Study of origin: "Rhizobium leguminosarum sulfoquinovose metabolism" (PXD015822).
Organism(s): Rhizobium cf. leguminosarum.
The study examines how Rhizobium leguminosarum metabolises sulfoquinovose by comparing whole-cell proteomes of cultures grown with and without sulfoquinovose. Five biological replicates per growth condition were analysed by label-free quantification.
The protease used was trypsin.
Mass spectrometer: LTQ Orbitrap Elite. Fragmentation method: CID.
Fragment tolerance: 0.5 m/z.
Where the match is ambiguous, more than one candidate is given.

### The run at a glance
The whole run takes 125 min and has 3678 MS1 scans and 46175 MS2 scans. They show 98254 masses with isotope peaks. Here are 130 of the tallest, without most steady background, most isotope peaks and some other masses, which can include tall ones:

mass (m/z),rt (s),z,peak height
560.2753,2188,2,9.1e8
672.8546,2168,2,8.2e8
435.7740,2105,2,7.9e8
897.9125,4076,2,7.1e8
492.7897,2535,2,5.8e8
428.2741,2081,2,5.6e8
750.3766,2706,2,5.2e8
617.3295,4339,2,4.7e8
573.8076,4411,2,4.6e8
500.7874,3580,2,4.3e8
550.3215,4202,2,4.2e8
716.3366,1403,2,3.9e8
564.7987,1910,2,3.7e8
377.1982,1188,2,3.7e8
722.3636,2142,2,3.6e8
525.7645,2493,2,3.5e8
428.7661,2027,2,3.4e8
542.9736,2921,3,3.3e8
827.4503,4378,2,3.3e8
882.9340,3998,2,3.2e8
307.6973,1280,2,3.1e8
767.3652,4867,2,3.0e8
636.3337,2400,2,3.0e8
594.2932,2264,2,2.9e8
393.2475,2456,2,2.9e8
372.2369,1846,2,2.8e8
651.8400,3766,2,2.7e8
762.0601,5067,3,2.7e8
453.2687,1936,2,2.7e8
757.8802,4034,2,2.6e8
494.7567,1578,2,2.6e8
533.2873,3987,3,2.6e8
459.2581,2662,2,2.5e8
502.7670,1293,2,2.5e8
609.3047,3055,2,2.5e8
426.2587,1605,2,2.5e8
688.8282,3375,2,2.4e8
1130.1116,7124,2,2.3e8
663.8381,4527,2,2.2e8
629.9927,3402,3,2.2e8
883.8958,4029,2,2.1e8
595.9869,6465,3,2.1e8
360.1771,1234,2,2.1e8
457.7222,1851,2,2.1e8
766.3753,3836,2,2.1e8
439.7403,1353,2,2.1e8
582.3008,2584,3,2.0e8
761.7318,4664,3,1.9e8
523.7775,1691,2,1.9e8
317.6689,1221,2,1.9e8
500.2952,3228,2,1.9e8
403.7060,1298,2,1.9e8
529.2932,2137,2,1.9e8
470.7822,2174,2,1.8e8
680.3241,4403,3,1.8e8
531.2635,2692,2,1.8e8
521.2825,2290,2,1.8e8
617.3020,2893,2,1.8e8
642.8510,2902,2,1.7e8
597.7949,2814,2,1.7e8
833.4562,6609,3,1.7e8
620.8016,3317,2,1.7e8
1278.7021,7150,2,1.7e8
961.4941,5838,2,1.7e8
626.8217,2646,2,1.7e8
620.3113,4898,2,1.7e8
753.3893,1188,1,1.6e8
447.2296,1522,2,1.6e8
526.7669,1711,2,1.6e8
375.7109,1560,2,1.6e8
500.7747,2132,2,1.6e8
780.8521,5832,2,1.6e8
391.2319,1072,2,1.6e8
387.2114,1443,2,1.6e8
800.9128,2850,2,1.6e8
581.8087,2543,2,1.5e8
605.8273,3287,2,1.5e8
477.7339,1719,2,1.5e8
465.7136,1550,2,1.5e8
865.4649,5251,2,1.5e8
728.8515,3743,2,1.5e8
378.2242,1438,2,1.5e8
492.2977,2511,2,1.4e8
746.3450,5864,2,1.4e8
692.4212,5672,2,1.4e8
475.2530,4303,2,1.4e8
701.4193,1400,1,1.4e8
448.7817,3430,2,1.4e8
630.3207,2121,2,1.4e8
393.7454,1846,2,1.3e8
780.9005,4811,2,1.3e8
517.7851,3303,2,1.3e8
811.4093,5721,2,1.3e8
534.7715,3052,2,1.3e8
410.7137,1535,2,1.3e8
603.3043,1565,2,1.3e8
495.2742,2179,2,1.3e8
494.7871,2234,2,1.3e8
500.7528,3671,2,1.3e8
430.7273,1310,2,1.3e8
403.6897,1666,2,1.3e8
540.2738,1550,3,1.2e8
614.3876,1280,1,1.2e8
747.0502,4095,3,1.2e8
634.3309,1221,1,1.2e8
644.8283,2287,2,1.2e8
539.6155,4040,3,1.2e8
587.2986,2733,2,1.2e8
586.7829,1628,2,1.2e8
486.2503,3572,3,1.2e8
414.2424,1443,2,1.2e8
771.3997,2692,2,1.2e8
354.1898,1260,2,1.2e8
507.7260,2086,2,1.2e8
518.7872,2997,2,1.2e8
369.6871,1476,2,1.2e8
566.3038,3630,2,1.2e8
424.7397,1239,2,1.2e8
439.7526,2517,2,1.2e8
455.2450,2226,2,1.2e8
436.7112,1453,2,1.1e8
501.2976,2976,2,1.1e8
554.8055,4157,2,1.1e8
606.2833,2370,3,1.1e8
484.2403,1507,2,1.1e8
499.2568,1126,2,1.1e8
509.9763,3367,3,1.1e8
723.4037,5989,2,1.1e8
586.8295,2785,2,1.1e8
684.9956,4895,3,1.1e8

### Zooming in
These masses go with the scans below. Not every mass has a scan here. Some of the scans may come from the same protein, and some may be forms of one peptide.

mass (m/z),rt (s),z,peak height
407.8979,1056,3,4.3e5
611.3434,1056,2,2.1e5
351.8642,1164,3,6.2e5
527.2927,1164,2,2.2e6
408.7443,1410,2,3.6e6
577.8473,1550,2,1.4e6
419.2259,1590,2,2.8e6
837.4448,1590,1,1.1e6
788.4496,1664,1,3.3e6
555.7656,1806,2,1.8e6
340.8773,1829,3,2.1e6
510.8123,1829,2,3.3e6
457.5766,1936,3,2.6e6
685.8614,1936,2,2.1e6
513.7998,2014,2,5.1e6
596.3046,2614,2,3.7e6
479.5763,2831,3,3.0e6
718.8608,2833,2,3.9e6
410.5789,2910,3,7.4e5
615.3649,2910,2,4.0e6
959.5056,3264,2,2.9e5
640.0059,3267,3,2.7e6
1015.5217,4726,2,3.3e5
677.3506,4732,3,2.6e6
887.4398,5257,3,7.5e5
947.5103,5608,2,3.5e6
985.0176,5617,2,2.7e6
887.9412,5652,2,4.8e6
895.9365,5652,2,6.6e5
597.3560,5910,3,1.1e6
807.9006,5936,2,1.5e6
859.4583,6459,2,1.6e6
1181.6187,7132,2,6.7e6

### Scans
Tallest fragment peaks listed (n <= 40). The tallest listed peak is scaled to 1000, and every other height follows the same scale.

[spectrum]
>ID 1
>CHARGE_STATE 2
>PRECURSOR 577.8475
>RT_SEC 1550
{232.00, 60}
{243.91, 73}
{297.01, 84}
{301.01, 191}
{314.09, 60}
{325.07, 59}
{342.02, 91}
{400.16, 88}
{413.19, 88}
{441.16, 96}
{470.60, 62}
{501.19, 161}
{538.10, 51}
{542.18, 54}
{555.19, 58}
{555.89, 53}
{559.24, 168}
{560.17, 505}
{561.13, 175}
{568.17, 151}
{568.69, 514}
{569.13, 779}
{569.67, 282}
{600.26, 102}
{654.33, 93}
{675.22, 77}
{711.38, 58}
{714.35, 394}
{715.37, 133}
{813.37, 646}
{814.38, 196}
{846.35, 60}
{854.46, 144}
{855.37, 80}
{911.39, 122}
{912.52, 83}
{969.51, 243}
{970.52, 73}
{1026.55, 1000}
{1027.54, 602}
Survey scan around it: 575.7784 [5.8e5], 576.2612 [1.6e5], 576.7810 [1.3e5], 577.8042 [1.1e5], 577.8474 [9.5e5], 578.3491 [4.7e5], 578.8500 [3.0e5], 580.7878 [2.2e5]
Identified fragments: 301.01 [y3]; 314.09 [a4]; 325.07 [b4-NH3]; 342.02 [b4]; 400.16 [y4]; 413.19 [a5]; 441.16 [b5]; 501.19 [y5]; 538.10 [b6-NH3]; 555.19 [b6]; 569.13 [parent-H2O(2+)]; 600.26 [y6]; 654.33 [b7]; 714.35 [y7]; 715.37 [y7+i]; 813.37 [y8]; 814.38 [y8+i]; 854.46 [b9]; 855.37 [b9+i]; 911.39 [b10]; 969.51 [y10]; 970.52 [y10+i]; 1026.55 [y11]; 1027.54 [y11+i]
Call: KGGVVNVTVGPK
How sure: 0.99
Not ruled out: none in contention
From: ATP-dependent Clp protease ATP-binding subunit ClpA (clpA, A0A7Y2R412, Rhizobium laguerreae)

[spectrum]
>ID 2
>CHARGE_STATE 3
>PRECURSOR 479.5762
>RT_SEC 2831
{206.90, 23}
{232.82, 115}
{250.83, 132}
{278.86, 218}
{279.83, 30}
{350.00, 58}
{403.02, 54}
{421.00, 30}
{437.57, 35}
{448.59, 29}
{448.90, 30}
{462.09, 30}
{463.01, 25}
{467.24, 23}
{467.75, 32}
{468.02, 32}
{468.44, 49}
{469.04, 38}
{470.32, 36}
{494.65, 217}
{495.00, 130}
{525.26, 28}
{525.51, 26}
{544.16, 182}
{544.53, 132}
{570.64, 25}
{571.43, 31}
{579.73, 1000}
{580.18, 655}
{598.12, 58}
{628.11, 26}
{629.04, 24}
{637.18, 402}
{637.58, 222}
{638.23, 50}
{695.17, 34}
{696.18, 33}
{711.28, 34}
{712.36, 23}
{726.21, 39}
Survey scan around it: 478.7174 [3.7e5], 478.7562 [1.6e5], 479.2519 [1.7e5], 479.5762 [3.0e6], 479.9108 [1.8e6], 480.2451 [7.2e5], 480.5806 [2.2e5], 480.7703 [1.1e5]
Identified fragments: 278.86 [b2]; 350.00 [b3]; 494.65 [y9(2+)]; 544.16 [y10(2+)]; 579.73 [y11(2+)]; 598.12 [y6]; 637.18 [y12(2+)]; 711.28 [y7]; 726.21 [b6]
Call: YDAVNYISHGIGK
How sure: 0.99
Not ruled out: none in contention
From: ATP-dependent Clp protease ATP-binding subunit ClpA (clpA, A0A7Y2R412, Rhizobium laguerreae)

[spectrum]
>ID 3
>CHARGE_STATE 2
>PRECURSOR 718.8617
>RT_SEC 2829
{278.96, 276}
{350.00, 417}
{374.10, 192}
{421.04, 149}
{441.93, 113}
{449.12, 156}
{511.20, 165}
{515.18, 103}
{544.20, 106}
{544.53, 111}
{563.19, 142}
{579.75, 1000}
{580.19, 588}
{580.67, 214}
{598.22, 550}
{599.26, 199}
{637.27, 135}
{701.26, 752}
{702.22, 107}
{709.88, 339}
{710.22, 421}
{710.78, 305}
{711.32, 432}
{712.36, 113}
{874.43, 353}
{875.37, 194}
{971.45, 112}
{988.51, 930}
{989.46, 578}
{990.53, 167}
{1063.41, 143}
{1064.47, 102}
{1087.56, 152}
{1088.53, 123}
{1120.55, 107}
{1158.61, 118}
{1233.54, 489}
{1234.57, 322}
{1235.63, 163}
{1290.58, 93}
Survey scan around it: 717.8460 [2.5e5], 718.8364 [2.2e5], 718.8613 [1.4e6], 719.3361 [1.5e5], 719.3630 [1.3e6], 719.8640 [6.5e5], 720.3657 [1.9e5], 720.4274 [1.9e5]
The same neutral mass as scan 2, at another charge and at about the same time. The peaks in common include scan 2's b2, b3, y6, y7, y10(2+), y11(2+) and y12(2+).
Identified fragments: 278.96 [b2]; 350.00 [b3]; 374.10 [y4]; 421.04 [a4]; 449.12 [b4]; 511.20 [y5]; 544.53 [y10(2+)]; 563.19 [b5]; 579.75 [y11(2+)]; 598.22 [y6]; 599.26 [y6+i]; 637.27 [y12(2+)]; 709.88 [parent-H2O(2+)]; 711.32 [y7]; 712.36 [y7+i]; 874.43 [y8]; 875.37 [y8+i]; 971.45 [y9-NH3]; 988.51 [y9]; 989.46 [y9+i]; 1063.41 [b9]; 1064.47 [b9+i]; 1087.56 [y10]; 1088.53 [y10+i]; 1120.55 [b10]; 1158.61 [y11]; 1233.54 [b11]; 1234.57 [b11+i]; 1290.58 [b12]
Call: YDAVNYISHGIGK
How sure: 0.99
Not ruled out: none in contention
From: ATP-dependent Clp protease ATP-binding subunit ClpA (clpA, A0A7Y2R412, Rhizobium laguerreae)

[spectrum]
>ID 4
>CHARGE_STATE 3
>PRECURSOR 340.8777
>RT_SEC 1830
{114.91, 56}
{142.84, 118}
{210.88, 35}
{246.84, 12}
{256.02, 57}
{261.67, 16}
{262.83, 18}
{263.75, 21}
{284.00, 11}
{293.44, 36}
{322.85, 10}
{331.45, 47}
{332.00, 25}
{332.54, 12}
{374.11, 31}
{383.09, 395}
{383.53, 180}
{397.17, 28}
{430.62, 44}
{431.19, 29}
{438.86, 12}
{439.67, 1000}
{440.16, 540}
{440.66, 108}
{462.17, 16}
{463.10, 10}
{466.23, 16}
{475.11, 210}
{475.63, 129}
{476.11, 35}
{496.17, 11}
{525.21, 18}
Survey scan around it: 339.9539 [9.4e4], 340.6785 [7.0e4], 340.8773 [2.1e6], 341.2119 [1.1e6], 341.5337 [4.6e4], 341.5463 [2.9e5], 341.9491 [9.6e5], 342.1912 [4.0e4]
Identified fragments: 114.91 [a2]; 142.84 [b2 or y2(2+)]; 256.02 [b3]; 374.11 [y7-H2O(2+)]; 383.09 [y7(2+)]; 397.17 [y3]; 439.67 [y8(2+)]; 475.11 [y9(2+)]
Call: AALPTAVIHK
How sure: 0.99
Not ruled out: none in contention
From: ATP-dependent Clp protease ATP-binding subunit ClpA (clpA, A0A7Y2R412, Rhizobium laguerreae)

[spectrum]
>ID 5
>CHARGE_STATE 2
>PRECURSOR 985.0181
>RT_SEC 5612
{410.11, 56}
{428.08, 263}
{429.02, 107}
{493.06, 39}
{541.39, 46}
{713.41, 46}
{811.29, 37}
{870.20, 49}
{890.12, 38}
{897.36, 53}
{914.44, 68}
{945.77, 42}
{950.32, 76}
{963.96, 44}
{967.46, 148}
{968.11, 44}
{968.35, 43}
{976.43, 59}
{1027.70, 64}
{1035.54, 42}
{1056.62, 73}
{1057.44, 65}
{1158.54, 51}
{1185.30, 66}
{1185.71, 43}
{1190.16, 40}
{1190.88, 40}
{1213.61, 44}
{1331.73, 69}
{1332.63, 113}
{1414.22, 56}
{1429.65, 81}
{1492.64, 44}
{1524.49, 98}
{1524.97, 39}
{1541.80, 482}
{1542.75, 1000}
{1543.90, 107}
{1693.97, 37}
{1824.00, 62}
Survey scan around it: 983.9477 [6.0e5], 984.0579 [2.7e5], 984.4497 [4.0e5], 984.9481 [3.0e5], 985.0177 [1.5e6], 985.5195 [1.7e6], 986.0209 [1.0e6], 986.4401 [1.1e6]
Identified fragments: 428.08 [y4]; 541.39 [y5]; 914.44 [b9]; 967.46 [b10-H2O]; 1056.62 [b11]; 1213.61 [y12]; 1541.80 [b15]
Call: AIDVIDETGAAQMLLPPSK
How sure: 0.90
Not ruled out: none in contention
From: ATP-dependent Clp protease ATP-binding subunit ClpA (clpA, A0A7Y2R412, Rhizobium laguerreae)

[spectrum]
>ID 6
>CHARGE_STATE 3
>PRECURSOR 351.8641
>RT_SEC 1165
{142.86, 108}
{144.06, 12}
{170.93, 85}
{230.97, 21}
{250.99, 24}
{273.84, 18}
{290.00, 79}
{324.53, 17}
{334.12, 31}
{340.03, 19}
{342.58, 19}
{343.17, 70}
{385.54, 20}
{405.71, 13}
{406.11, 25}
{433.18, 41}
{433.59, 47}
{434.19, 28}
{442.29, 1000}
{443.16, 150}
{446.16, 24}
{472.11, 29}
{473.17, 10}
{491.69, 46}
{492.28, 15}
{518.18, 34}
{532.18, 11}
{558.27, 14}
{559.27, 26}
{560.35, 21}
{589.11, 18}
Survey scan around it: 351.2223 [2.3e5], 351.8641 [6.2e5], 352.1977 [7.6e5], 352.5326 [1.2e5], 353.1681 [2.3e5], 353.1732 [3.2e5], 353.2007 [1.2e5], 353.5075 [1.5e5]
Identified fragments: 142.86 [b3(2+)]; 170.93 [b2]; 406.11 [y4]; 442.29 [y8(2+)]; 491.69 [y9(2+)]
Call: AVIHVQSSGR
How sure: 0.90
Not ruled out: none in contention
From: ATP-dependent Clp protease ATP-binding subunit ClpA (clpA, A0A7Y2R412, Rhizobium laguerreae)

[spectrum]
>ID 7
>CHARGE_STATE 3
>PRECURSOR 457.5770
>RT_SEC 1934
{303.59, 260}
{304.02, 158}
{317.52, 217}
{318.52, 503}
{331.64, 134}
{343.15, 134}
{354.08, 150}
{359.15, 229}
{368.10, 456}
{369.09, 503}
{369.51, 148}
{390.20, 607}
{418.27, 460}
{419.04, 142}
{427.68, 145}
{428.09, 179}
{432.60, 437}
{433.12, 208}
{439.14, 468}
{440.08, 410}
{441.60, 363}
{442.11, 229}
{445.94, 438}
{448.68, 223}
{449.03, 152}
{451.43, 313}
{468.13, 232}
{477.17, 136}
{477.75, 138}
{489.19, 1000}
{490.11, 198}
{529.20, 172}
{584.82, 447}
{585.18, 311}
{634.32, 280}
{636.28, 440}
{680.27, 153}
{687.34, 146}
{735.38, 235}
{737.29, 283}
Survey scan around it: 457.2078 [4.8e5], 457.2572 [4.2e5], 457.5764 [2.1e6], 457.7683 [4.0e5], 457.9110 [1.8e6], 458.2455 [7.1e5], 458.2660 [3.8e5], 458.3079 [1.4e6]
Identified fragments: 359.15 [b7-H2O(2+)]; 368.10 [b7(2+)]; 369.09 [y6(2+)]; 418.27 [y3]; 441.60 [b8(2+)]; 477.75 [b9(2+)]; 489.19 [y4]; 490.11 [y4+i]; 634.32 [b6]; 636.28 [y5]; 735.38 [b7]; 737.29 [y6]
Call: ALHQALTFANER
How sure: 0.90
Not ruled out: none in contention
From: ATP-dependent Clp protease ATP-binding subunit ClpA (clpA, A0A7Y2R412, Rhizobium laguerreae)

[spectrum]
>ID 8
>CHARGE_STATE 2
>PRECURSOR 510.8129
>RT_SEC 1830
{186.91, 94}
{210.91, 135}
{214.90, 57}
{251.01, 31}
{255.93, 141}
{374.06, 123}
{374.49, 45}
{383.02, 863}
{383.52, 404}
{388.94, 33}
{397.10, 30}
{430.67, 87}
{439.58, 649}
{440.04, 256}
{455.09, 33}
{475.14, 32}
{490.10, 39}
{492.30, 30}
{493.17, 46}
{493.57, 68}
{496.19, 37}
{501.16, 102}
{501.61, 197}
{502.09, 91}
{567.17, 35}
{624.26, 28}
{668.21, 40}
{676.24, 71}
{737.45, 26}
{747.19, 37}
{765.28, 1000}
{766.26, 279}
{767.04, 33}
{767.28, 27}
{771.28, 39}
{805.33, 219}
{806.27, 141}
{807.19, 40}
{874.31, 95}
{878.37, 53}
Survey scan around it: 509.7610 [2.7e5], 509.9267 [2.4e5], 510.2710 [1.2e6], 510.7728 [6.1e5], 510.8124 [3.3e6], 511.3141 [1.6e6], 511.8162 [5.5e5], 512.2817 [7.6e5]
Same neutral mass as scan 4, in a different charge state and at about the same time. The peaks in common include that scan's b3, y3, y7(2+), y8(2+) and y9(2+).
Identified fragments: 255.93 [b3]; 374.06 [y7-H2O(2+)]; 383.02 [y7(2+)]; 397.10 [y3]; 430.67 [y8-H2O(2+)]; 439.58 [y8(2+)]; 475.14 [y9(2+)]; 496.19 [y4]; 501.61 [parent-H2O(2+)]; 567.17 [y5]; 624.26 [b7]; 668.21 [y6]; 747.19 [y7-H2O]; 765.28 [y7]; 766.26 [y7+i]; 874.31 [b9]; 878.37 [y8]
Call: AALPTAVIHK
How sure: 0.99
Not ruled out: none in contention
From: ATP-dependent Clp protease ATP-binding subunit ClpA (clpA, A0A7Y2R412, Rhizobium laguerreae)

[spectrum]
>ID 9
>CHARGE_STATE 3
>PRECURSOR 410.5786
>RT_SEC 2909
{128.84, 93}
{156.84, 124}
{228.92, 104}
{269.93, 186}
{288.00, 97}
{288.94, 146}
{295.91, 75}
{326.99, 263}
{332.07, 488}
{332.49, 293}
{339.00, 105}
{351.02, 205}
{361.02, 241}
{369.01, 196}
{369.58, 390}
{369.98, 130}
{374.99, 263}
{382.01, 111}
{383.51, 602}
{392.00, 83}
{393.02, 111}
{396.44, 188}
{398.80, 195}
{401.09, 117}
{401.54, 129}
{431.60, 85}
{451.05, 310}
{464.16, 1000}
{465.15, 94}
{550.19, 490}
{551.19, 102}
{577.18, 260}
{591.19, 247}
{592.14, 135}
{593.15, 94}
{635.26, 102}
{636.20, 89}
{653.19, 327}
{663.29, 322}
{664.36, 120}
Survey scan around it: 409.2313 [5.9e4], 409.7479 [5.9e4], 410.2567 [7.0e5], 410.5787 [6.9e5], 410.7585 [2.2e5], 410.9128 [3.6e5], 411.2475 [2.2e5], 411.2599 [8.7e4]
Identified fragments: 288.94 [y5(2+)]; 326.99 [b6(2+)]; 339.00 [b3]; 351.02 [y3]; 383.51 [b7(2+)]; 393.02 [b4-NH3]; 464.16 [y4]; 465.15 [y4+i]; 577.18 [y5]; 653.19 [b6]
Call: KPLANEILFGK
How sure: 0.95
Not ruled out: none in contention
From: ATP-dependent Clp protease ATP-binding subunit ClpA (clpA, A0A7Y2R412, Rhizobium laguerreae)

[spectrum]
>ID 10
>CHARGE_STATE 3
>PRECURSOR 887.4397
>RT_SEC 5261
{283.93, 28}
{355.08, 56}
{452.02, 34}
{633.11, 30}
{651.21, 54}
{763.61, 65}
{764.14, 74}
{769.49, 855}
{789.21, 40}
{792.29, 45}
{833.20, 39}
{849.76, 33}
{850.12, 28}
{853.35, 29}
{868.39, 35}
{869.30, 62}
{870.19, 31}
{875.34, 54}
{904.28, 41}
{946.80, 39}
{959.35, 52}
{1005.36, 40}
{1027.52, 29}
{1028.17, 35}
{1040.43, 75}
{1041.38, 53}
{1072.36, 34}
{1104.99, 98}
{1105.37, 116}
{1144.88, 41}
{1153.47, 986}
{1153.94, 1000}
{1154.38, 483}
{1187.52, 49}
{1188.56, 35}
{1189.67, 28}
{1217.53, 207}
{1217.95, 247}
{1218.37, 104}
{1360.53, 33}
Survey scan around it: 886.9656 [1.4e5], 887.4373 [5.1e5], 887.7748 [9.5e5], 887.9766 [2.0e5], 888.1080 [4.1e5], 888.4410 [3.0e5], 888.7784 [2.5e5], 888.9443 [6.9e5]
Identified fragments: 355.08 [b4]; 633.11 [y5]; 769.49 [y22(3+) or b8]; 789.21 [y7]; 904.28 [y8]; 1005.36 [y9]; 1028.17 [y19(2+)]; 1105.37 [y21(2+)]; 1153.94 [y22(2+)]; 1187.52 [b12]; 1188.56 [b12+i]; 1217.95 [y24(2+)]
Call: LLGAPPGYVGFDQGGLLTDGVDQHPH
How sure: 0.99
Not ruled out: none in contention
From: ATP-dependent Clp protease ATP-binding subunit ClpA (clpA, A0A7Y2R412, Rhizobium laguerreae)

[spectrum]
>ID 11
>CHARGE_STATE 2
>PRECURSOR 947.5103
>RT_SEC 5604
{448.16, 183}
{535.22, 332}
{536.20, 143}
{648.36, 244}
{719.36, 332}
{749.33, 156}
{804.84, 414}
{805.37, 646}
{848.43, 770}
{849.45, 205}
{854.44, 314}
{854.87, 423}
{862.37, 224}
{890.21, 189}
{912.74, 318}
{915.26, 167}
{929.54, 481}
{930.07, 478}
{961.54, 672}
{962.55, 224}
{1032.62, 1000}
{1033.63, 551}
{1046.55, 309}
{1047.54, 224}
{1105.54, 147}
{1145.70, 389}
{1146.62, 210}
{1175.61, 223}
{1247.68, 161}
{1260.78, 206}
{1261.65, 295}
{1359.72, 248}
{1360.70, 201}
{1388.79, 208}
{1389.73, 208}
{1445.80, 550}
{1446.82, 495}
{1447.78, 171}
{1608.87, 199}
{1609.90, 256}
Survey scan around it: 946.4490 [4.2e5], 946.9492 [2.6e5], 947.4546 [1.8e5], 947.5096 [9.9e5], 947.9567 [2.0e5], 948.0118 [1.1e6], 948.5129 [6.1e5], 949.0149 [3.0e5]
Identified fragments: 448.16 [y4]; 535.22 [y5]; 536.20 [y5+i]; 648.36 [y6]; 719.36 [y7]; 749.33 [b7]; 805.37 [y15(2+)]; 848.43 [y8]; 849.45 [y8+i]; 854.87 [y16(2+)]; 862.37 [b8]; 961.54 [y9]; 962.55 [y9+i]; 1032.62 [y10]; 1033.63 [y10+i]; 1046.55 [b10]; 1047.54 [b10+i]; 1145.70 [y11]; 1146.62 [y11+i]; 1175.61 [b11]; 1260.78 [y12]; 1359.72 [b13]; 1360.70 [b13+i]; 1388.79 [y13]; 1389.73 [y13+i]; 1445.80 [y14]; 1608.87 [y15]
Call: SVVYGQDIAIEALSTSIK
How sure: 0.99
Not ruled out: none in contention
From: ATP-dependent Clp protease ATP-binding subunit ClpA (clpA, A0A7Y2R412, Rhizobium laguerreae)

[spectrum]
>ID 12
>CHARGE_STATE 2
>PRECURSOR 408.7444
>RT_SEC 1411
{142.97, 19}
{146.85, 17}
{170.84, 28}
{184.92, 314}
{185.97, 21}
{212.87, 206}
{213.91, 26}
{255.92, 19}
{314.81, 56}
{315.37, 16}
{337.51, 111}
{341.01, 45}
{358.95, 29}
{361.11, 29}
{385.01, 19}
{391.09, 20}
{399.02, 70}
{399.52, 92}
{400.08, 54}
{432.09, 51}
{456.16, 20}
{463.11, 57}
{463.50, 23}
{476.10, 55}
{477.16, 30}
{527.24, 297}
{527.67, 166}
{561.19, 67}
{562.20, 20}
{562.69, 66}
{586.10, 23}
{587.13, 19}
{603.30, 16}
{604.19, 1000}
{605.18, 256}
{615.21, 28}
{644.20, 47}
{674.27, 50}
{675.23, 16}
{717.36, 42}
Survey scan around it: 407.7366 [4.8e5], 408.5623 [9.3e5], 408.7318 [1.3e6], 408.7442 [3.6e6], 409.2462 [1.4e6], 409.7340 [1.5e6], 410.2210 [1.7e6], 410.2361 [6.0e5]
Identified fragments: 184.92 [a2]; 212.87 [b2]; 341.01 [b3]; 361.11 [y3]; 399.52 [parent-H2O(2+)]; 476.10 [y4]; 586.10 [y5-H2O]; 604.19 [y5]; 605.18 [y5+i]; 717.36 [y6]
Call: VIQDTIK
How sure: 0.80
Not ruled out: none in contention
From: ATP-dependent Clp protease ATP-binding subunit ClpA (clpA, A0A7Y2R412, Rhizobium laguerreae), if the peptide is right

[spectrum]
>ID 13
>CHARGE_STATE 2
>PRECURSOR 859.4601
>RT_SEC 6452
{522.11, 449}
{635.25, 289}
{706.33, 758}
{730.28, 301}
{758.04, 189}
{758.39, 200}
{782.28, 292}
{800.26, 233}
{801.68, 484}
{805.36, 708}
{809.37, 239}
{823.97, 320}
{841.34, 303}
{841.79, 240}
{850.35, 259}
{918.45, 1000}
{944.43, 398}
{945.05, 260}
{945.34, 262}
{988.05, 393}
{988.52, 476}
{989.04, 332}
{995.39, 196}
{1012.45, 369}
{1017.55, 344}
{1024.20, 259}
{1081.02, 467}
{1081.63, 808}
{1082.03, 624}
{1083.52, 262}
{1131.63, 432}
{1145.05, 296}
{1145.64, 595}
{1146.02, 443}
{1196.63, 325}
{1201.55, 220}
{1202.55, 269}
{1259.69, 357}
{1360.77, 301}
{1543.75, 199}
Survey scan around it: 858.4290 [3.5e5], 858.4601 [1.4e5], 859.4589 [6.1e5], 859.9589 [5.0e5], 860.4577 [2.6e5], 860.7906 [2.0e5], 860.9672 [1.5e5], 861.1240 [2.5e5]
Identified fragments: 522.11 [y4]; 635.25 [y5]; 706.33 [y6]; 730.28 [y14(2+)]; 782.28 [b8-H2O]; 800.26 [b8]; 805.36 [y7]; 850.35 [parent-H2O(2+)]; 918.45 [y8]; 995.39 [b10-NH3]; 1012.45 [b10]; 1017.55 [y9]; 1083.52 [b11]; 1131.63 [y10]; 1196.63 [b12]; 1202.55 [y11]; 1259.69 [y12]; 1360.77 [y13]; 1543.75 [b15]
Call: EEVTGANVLVAIFAER
How sure: 0.99
Not ruled out: none in contention
From: ATP-dependent Clp protease ATP-binding subunit ClpA (clpA, A0A7Y2R412, Rhizobium laguerreae)

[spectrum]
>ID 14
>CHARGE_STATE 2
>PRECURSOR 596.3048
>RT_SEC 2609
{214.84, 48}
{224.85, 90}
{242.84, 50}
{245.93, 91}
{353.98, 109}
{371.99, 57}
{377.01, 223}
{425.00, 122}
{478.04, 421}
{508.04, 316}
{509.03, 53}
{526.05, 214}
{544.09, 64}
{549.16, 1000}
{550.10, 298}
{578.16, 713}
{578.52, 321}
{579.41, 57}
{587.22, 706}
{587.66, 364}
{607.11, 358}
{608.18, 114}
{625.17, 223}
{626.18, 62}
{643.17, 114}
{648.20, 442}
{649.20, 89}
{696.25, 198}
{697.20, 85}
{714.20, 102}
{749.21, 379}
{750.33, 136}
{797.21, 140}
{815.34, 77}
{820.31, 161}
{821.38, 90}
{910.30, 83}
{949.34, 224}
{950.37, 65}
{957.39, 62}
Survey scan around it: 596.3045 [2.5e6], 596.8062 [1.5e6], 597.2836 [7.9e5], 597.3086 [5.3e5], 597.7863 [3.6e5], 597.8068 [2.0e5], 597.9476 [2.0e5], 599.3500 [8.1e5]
Identified fragments: 214.84 [a2]; 224.85 [b2-H2O]; 242.84 [b2]; 245.93 [y2]; 353.98 [b3-H2O]; 371.99 [b3]; 377.01 [y3]; 425.00 [b4-H2O]; 478.04 [y4]; 526.05 [b5-H2O]; 544.09 [b5]; 549.16 [y5]; 550.10 [y5+i]; 587.22 [parent-H2O(2+)]; 625.17 [b6-H2O]; 643.17 [b6]; 648.20 [y6]; 649.20 [y6+i]; 696.25 [b7-H2O]; 697.20 [b7-H2O+i]; 714.20 [b7]; 749.21 [y7]; 750.33 [y7+i]; 797.21 [b8-H2O]; 815.34 [b8]; 820.31 [y8]; 821.38 [y8+i]; 949.34 [y9]; 950.37 [y9+i]
Call: EIEATVATMAR
How sure: 0.99
Not ruled out: none in contention
From: ATP-dependent Clp protease ATP-binding subunit ClpA (clpA, A0A7Y2R412, Rhizobium laguerreae)

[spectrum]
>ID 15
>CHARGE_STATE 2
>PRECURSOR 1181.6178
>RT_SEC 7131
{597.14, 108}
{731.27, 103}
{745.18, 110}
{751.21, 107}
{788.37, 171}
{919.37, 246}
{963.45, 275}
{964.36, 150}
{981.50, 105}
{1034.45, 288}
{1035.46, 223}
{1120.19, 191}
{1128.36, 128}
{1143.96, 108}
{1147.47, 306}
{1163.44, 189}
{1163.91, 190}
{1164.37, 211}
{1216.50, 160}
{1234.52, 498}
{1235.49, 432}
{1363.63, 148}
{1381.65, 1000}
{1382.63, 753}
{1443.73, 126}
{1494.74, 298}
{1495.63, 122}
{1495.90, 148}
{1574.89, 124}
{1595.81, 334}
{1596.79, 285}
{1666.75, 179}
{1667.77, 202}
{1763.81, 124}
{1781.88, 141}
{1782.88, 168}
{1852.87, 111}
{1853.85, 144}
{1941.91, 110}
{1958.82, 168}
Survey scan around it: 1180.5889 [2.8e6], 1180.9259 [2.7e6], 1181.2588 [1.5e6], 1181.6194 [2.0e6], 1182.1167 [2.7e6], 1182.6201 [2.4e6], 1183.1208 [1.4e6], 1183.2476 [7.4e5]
Identified fragments: 731.27 [y7]; 788.37 [y8]; 919.37 [y9]; 963.45 [b10-H2O]; 964.36 [b10-H2O+i]; 981.50 [b10]; 1034.45 [y10]; 1035.46 [y10+i]; 1128.36 [b11]; 1147.47 [y11]; 1216.50 [y12-H2O]; 1234.52 [y12]; 1235.49 [y12+i]; 1363.63 [y13-H2O]; 1381.65 [y13]; 1382.63 [y13+i]; 1443.73 [b14]; 1494.74 [y14]; 1495.63 [y14+i]; 1595.81 [y15]; 1596.79 [y15+i]; 1666.75 [y16]; 1667.77 [y16+i]; 1763.81 [y17-H2O]; 1781.88 [y17]; 1782.88 [y17+i]; 1852.87 [y18]; 1853.85 [y18+i]; 1958.82 [b19]
Call: VPEALADATIFSLDMGTLLAGTR
How sure: 0.99
Not ruled out: none in contention
From: ATP-dependent Clp protease ATP-binding subunit ClpA (clpA, A0A7Y2R412, Rhizobium laguerreae)

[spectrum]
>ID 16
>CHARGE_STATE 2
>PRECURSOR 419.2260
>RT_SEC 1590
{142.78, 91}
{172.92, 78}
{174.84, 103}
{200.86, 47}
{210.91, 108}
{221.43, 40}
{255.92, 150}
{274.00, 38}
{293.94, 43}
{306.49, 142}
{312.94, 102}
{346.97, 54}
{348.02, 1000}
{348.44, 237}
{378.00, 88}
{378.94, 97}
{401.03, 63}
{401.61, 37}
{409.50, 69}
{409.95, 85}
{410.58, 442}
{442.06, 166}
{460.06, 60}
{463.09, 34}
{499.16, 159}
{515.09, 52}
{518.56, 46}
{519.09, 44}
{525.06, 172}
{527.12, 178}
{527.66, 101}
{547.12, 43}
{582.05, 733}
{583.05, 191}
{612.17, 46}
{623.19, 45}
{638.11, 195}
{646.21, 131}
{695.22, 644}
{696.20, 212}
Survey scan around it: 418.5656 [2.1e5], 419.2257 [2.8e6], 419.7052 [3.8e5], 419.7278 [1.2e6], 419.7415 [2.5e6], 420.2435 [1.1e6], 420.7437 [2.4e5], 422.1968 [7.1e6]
Identified fragments: 142.78 [b2]; 255.92 [b3]; 312.94 [b4]; 348.02 [y7(2+)]; 378.00 [y4]; 409.95 [parent-H2O(2+)]; 442.06 [b5-H2O]; 460.06 [b5]; 525.06 [y5]; 582.05 [y6]; 583.05 [y6+i]; 695.22 [y7]; 696.20 [y7+i]
Call: AAIGFGSSK
How sure: 0.98
Not ruled out: none in contention
From: ATP-dependent Clp protease ATP-binding subunit ClpA (clpA, A0A7Y2R412, Rhizobium laguerreae)

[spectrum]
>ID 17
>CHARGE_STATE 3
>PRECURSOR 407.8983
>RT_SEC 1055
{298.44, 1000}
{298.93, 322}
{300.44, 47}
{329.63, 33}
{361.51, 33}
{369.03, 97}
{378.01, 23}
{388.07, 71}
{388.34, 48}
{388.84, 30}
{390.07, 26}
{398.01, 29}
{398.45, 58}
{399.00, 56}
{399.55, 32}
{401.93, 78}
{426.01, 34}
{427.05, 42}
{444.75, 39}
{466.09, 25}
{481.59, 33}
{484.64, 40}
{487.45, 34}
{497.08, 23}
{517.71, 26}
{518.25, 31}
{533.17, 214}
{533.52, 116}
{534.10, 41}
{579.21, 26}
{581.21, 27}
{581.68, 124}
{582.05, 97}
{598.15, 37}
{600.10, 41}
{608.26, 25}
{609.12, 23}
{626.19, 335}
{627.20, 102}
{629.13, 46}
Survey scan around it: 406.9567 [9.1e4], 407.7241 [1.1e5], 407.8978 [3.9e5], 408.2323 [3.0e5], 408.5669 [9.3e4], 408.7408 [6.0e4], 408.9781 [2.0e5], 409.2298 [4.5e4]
Identified fragments: 298.44 [y5(2+)]; 369.03 [y3]; 533.17 [y10(2+)]; 626.19 [b6]; 627.20 [b6+i]
Call: RPGVSEARPPR
How sure: 0.90
Not ruled out: none in contention
From: ATP-dependent Clp protease ATP-binding subunit ClpA (clpA, A0A7Y2R412, Rhizobium laguerreae)

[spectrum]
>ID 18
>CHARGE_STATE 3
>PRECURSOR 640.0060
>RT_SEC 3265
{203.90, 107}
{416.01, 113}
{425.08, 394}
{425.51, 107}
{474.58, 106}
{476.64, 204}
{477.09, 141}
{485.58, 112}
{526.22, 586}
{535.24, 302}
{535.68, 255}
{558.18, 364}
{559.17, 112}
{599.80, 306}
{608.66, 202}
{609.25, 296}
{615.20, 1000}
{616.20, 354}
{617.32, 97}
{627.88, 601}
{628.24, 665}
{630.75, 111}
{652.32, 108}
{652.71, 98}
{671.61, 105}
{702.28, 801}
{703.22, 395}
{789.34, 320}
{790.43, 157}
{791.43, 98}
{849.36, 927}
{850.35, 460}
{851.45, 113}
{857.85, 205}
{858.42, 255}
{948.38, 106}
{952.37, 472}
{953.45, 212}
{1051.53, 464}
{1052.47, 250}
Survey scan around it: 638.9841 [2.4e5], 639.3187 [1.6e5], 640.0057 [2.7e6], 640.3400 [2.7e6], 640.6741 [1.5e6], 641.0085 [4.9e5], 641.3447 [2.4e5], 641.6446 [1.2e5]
Identified fragments: 203.90 [y2]; 425.08 [y9(2+)]; 474.58 [y10(2+)]; 476.64 [b9-H2O(2+)]; 485.58 [b9(2+)]; 535.24 [b10(2+)]; 558.18 [y6]; 559.17 [y6+i]; 599.80 [b11-H2O(2+)]; 609.25 [b11(2+)]; 615.20 [y7]; 616.20 [y7+i]; 652.32 [b12(2+)]; 702.28 [y8]; 703.22 [y8+i]; 789.34 [y16(2+)]; 849.36 [y9]; 850.35 [y9+i]; 858.42 [b17(2+)]; 948.38 [y10]
Call: EPNKPIGAYVFSGPTGVGK
How sure: 0.90
Not ruled out: none in contention
From: ATP-dependent Clp protease ATP-binding subunit ClpA (clpA, A0A7Y2R412, Rhizobium laguerreae)

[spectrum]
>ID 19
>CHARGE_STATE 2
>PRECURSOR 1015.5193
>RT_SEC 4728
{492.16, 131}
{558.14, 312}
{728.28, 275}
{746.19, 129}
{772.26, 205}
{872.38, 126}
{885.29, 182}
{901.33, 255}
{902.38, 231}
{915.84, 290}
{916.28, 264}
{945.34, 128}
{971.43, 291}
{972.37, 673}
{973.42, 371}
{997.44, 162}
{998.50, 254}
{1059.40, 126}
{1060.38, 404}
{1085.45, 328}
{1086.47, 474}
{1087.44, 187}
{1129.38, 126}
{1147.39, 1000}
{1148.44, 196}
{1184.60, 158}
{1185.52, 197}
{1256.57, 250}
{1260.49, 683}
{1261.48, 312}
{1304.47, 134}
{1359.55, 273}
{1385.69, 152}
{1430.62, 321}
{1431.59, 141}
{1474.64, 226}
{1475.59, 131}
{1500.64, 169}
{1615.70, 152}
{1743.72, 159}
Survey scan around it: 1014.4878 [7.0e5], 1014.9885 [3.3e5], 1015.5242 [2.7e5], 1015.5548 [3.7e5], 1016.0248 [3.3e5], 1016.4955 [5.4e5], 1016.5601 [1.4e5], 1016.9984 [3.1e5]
Identified fragments: 872.38 [y15(2+) or b16(2+)]; 901.33 [y7]; 915.84 [y16(2+)]; 945.34 [b9]; 972.37 [y8]; 973.42 [y8+i]; 1085.45 [y9]; 1129.38 [b11]; 1184.60 [y10]
Call: TVSKDDEAVLANLEQELR
How sure: 0.90
Not ruled out: none in contention
From: ATP-dependent Clp protease ATP-binding subunit ClpA (clpA, A0A7Y2R412, Rhizobium laguerreae)

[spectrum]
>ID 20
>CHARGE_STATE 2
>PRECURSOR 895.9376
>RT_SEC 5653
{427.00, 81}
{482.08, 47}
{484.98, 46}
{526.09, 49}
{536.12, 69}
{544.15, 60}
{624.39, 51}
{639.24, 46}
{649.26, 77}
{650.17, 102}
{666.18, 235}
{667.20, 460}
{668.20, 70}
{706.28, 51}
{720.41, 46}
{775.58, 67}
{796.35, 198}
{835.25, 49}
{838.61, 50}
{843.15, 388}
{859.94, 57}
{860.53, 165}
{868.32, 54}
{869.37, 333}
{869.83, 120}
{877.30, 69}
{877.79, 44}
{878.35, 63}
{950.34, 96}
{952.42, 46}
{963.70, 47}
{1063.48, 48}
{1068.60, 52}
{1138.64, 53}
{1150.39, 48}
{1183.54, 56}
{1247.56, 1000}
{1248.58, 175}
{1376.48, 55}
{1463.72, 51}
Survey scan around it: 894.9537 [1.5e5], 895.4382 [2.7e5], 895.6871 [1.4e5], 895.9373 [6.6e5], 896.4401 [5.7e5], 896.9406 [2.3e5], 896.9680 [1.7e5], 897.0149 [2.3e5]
Identified fragments: 526.09 [b5-H2O]; 536.12 [y4]; 544.15 [b5]; 624.39 [y11(2+)]; 649.26 [y5]; 720.41 [y6]; 835.25 [y7]; 950.34 [y8]; 1063.48 [y9]; 1150.39 [y10]; 1247.56 [y11]; 1248.58 [y11+i]; 1376.48 [y12]; 1463.72 [y13]
Call: IDVSEPSIDDAIEIM[+15.9949]K
How sure: 0.99
Not ruled out: none in contention
From: ATP-dependent Clp protease ATP-binding subunit ClpA (clpA, A0A7Y2R412, Rhizobium laguerreae)

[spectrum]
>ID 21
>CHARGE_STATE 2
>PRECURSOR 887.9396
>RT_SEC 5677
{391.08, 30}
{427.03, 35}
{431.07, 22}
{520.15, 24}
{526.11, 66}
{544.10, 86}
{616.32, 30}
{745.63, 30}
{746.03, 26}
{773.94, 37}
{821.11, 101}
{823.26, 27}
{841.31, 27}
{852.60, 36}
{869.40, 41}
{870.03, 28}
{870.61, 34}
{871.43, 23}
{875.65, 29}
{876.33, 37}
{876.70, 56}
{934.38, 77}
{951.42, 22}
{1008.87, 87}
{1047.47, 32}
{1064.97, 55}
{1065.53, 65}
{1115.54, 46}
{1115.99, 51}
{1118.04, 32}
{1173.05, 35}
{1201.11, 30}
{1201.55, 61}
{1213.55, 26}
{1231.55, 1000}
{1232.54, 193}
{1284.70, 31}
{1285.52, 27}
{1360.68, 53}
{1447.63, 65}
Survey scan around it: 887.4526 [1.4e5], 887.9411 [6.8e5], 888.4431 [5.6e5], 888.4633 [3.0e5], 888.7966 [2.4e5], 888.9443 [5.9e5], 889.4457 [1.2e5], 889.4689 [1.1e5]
Compared with scan 20, the neutral mass is about 16.00 Da lighter. Recurring here: that scan's b5. Shifted by that mass: scan 20's y4 to 520.15, y8 to 934.38, y9 to 1047.47, y11 to 1231.55, y12 to 1360.68.
Identified fragments: 391.08 [y3]; 520.15 [y4]; 526.11 [b5-H2O]; 544.10 [b5]; 773.94 [y14(2+)]; 823.26 [b8-H2O]; 841.31 [b8]; 934.38 [y8]; 1047.47 [y9]; 1213.55 [y11-H2O]; 1231.55 [y11]; 1232.54 [y11+i]; 1360.68 [y12]; 1447.63 [y13]
Call: IDVSEPSIDDAIEIMK
How sure: 0.99
Not ruled out: none in contention
From: ATP-dependent Clp protease ATP-binding subunit ClpA (clpA, A0A7Y2R412, Rhizobium laguerreae)

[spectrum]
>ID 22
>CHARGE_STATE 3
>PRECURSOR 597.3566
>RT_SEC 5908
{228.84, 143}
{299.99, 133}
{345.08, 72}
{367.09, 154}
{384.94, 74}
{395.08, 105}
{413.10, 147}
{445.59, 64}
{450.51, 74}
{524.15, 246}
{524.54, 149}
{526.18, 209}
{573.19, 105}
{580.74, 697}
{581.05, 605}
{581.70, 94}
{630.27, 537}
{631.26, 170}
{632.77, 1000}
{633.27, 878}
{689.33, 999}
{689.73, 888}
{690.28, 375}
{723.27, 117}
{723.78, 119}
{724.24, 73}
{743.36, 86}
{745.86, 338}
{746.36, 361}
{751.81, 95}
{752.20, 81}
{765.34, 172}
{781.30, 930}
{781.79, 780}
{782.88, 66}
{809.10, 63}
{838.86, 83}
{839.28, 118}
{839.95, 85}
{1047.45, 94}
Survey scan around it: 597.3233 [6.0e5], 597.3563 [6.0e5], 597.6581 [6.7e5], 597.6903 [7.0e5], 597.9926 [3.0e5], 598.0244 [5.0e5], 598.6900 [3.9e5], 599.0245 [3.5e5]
Identified fragments: 299.99 [b3]; 395.08 [b4-H2O]; 413.10 [b4]; 526.18 [b5]; 632.77 [y12(2+)]; 689.33 [y13(2+)]; 746.36 [y14(2+)]; 765.34 [y7]; 781.30 [y15(2+)]; 839.28 [y16(2+)]
Call: LDAIIPFAALPTAVIHK
How sure: 0.90
Not ruled out: none in contention
From: ATP-dependent Clp protease ATP-binding subunit ClpA (clpA, A0A7Y2R412, Rhizobium laguerreae)

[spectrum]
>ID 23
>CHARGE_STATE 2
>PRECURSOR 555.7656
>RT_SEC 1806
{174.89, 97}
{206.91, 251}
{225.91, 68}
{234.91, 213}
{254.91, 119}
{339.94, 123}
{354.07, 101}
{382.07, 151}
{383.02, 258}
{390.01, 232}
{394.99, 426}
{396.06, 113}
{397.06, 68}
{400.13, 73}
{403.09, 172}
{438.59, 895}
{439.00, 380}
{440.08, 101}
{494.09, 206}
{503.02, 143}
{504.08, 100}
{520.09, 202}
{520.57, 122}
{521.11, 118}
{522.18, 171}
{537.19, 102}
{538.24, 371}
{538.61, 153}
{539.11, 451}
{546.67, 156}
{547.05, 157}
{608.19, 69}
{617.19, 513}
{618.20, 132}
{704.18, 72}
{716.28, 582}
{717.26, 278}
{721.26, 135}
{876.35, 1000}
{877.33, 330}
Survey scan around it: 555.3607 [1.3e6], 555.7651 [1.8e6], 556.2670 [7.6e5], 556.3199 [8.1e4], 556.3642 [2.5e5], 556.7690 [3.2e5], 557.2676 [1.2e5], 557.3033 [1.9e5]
Identified fragments: 206.91 [a2]; 234.91 [b2]; 390.01 [y3]; 394.99 [b3]; 396.06 [b3+i]; 438.59 [y7(2+)]; 494.09 [b4]; 503.02 [y4]; 520.09 [y8(2+)]; 546.67 [parent-H2O(2+)]; 608.19 [b5]; 617.19 [y5]; 618.20 [y5+i]; 704.18 [b6-NH3]; 716.28 [y6]; 717.26 [y6+i]; 721.26 [b6]; 876.35 [y7]; 877.33 [y7+i]
Call: AYC[+57.0215]VNLNEK
How sure: 0.99
Not ruled out: none in contention
From: ATP-dependent Clp protease ATP-binding subunit ClpA (clpA, A0A7Y2R412, Rhizobium laguerreae)

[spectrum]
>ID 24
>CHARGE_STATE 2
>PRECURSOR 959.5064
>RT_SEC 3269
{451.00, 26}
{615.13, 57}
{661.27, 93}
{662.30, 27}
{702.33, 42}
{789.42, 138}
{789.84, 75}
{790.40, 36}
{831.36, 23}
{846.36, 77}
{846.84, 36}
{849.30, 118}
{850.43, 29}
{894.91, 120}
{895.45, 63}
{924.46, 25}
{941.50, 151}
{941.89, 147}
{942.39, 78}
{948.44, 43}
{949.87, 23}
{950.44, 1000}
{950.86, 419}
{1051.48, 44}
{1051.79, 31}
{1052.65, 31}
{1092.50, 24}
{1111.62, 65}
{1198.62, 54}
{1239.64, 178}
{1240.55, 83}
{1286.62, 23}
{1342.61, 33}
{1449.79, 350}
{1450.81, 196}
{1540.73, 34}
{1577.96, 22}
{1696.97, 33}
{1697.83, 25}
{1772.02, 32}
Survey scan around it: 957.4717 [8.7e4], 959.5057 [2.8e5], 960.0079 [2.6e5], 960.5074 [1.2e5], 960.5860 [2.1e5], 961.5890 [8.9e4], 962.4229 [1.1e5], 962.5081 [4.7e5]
The same neutral mass as scan 18, in a different charge state and at about the same time. The peaks in common include that scan's y7, y8, y9 and y10.
Identified fragments: 451.00 [b4-H2O]; 615.13 [y7]; 661.27 [b6-H2O]; 702.33 [y8]; 789.42 [b8-H2O or y16(2+)]; 831.36 [y9-H2O]; 846.36 [y17(2+)]; 849.30 [y9]; 850.43 [y9+i]; 894.91 [y18(2+)]; 948.44 [y10]; 950.44 [parent-H2O(2+)]; 1051.48 [b10-H2O]; 1111.62 [y11]; 1198.62 [b11-H2O]; 1239.64 [y13]; 1240.55 [y13+i]; 1286.62 [b12-NH3]; 1342.61 [b13-H2O]; 1449.79 [y15]; 1450.81 [y15+i]; 1540.73 [b15-H2O]; 1577.96 [y16]; 1696.97 [b17-H2O]
Call: EPNKPIGAYVFSGPTGVGK
How sure: 0.99
Not ruled out: none in contention
From: ATP-dependent Clp protease ATP-binding subunit ClpA (clpA, A0A7Y2R412, Rhizobium laguerreae)

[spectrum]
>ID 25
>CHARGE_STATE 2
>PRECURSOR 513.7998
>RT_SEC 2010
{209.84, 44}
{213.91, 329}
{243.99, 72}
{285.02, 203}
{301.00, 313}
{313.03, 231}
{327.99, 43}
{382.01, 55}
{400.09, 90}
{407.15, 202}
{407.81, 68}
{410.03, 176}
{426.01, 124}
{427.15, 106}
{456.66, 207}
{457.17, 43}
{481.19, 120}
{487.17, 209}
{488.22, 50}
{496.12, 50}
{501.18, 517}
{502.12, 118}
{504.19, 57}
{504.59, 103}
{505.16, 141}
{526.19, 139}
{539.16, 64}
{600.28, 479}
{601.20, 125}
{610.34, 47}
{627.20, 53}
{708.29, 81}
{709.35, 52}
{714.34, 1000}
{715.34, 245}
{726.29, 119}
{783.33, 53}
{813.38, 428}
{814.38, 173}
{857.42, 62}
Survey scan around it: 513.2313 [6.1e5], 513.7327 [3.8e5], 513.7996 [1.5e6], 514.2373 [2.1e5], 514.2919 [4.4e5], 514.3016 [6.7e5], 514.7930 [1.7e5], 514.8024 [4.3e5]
Against scan 1, this peptide measures about 128.10 Da lighter. Recurring here: scan 1's y3, y4, y5, y6, y7 and y8. Shifted by that mass: that scan's b4 to 213.91 (b3 here), b5 to 313.03 (b4 here), b6 to 427.15 (b5 here), b7 to 526.19 (b6 here), b9 to 726.29 (b8 here).
Identified fragments: 213.91 [b3]; 243.99 [y2]; 285.02 [a4]; 301.00 [y3]; 313.03 [b4]; 400.09 [y4]; 407.15 [y8(2+)]; 410.03 [b5-NH3]; 427.15 [b5]; 456.66 [y9(2+)]; 501.18 [y5]; 502.12 [y5+i]; 504.59 [parent-H2O(2+)]; 526.19 [b6]; 600.28 [y6]; 601.20 [y6+i]; 610.34 [b7-NH3]; 627.20 [b7]; 708.29 [b8-H2O]; 714.34 [y7]; 715.34 [y7+i]; 726.29 [b8]; 783.33 [b9]; 813.38 [y8]; 814.38 [y8+i]
Call: GGVVNVTVGPK
How sure: 0.99
Not ruled out: none in contention
From: ATP-dependent Clp protease ATP-binding subunit ClpA (clpA, A0A7Y2R412, Rhizobium laguerreae)

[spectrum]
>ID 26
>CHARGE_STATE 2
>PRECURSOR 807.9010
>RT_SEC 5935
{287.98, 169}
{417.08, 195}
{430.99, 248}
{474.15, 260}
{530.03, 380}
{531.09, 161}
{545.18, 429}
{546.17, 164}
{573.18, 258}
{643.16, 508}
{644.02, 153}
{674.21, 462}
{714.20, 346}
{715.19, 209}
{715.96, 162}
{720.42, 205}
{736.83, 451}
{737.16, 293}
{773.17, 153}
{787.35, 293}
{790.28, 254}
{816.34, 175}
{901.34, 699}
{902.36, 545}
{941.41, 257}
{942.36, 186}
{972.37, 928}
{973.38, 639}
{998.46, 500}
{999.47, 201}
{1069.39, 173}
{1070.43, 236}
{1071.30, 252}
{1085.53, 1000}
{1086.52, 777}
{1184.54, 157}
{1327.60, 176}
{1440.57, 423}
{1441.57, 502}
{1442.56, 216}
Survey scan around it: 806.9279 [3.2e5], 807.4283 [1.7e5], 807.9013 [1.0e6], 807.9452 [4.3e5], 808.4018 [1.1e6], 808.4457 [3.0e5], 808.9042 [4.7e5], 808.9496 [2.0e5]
Relative to scan 19, the neutral mass is about 415.24 Da lighter. Recurring here: that scan's y7, y8, y9 and y10. Moved by the same mass: that scan's b9 to 530.03 (b5 here), b11 to 714.20 (b7 here).
Identified fragments: 287.98 [y2]; 417.08 [y3]; 430.99 [b4]; 530.03 [b5]; 531.09 [b5+i]; 545.18 [y4]; 546.17 [y4+i]; 643.16 [b6]; 644.02 [b6+i]; 674.21 [y5]; 714.20 [b7]; 715.19 [b7+i]; 787.35 [y6]; 901.34 [y7]; 941.41 [b9]; 942.36 [b9+i]; 972.37 [y8]; 973.38 [y8+i]; 1070.43 [b10]; 1085.53 [y9]; 1086.52 [y9+i]; 1184.54 [y10]; 1327.60 [b12]; 1440.57 [b13]
Call: DDEAVLANLEQELR
How sure: 0.99
Not ruled out: none in contention
From: ATP-dependent Clp protease ATP-binding subunit ClpA (clpA, A0A7Y2R412, Rhizobium laguerreae)

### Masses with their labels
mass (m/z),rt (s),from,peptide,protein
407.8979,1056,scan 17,RPGVSEARPPR,clpA
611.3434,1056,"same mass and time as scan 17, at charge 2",RPGVSEARPPR,clpA
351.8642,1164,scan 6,AVIHVQSSGR,clpA
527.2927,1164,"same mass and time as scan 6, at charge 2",AVIHVQSSGR,clpA
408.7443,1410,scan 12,VIQDTIK (uncertain),"clpA, if the peptide is right"
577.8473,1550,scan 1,KGGVVNVTVGPK,clpA
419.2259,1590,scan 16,AAIGFGSSK,clpA
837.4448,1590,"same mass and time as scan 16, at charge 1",AAIGFGSSK,clpA
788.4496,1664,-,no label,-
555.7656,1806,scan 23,AYC[+57.0215]VNLNEK,clpA
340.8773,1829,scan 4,AALPTAVIHK,clpA
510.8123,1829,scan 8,AALPTAVIHK,clpA
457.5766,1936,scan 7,ALHQALTFANER,clpA
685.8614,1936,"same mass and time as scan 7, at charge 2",ALHQALTFANER,clpA
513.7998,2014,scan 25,GGVVNVTVGPK,clpA
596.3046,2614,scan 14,EIEATVATMAR,clpA
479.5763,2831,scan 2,YDAVNYISHGIGK,clpA
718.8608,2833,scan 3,YDAVNYISHGIGK,clpA
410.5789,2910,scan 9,KPLANEILFGK,clpA
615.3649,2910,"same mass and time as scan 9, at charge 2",KPLANEILFGK,clpA
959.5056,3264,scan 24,EPNKPIGAYVFSGPTGVGK,clpA
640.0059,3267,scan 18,EPNKPIGAYVFSGPTGVGK,clpA
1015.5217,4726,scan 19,TVSKDDEAVLANLEQELR,clpA
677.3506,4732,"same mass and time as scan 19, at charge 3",TVSKDDEAVLANLEQELR,clpA
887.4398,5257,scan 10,LLGAPPGYVGFDQGGLLTDGVDQHPH,clpA
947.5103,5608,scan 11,SVVYGQDIAIEALSTSIK,clpA
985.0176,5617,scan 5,AIDVIDETGAAQMLLPPSK,clpA
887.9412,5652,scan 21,IDVSEPSIDDAIEIMK,clpA
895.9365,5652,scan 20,IDVSEPSIDDAIEIM[+15.9949]K,clpA
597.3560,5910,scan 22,LDAIIPFAALPTAVIHK,clpA
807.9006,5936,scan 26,DDEAVLANLEQELR,clpA
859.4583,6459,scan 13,EEVTGANVLVAIFAER,clpA
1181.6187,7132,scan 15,VPEALADATIFSLDMGTLLAGTR,clpA

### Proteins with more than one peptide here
- Scans 1, 2, 3, 4, 5, 6, 7, 8, 9, 10, 11, 13, 14, 15, 16, 17, 18, 19, 20, 21, 22, 23, 24, 25 and 26: 21 peptides of ATP-dependent Clp protease ATP-binding subunit ClpA (clpA, A0A7Y2R412, Rhizobium laguerreae). These scans cover residues 11-22, 92-117, 133-156, 187-195, 252-274, 360-375, 414-432, 441-451, 456-491, 499-517, 549-574, 631-639, 660-676, 730-740 and 743-754 of its 830 residues. Scan 12 may belong here too.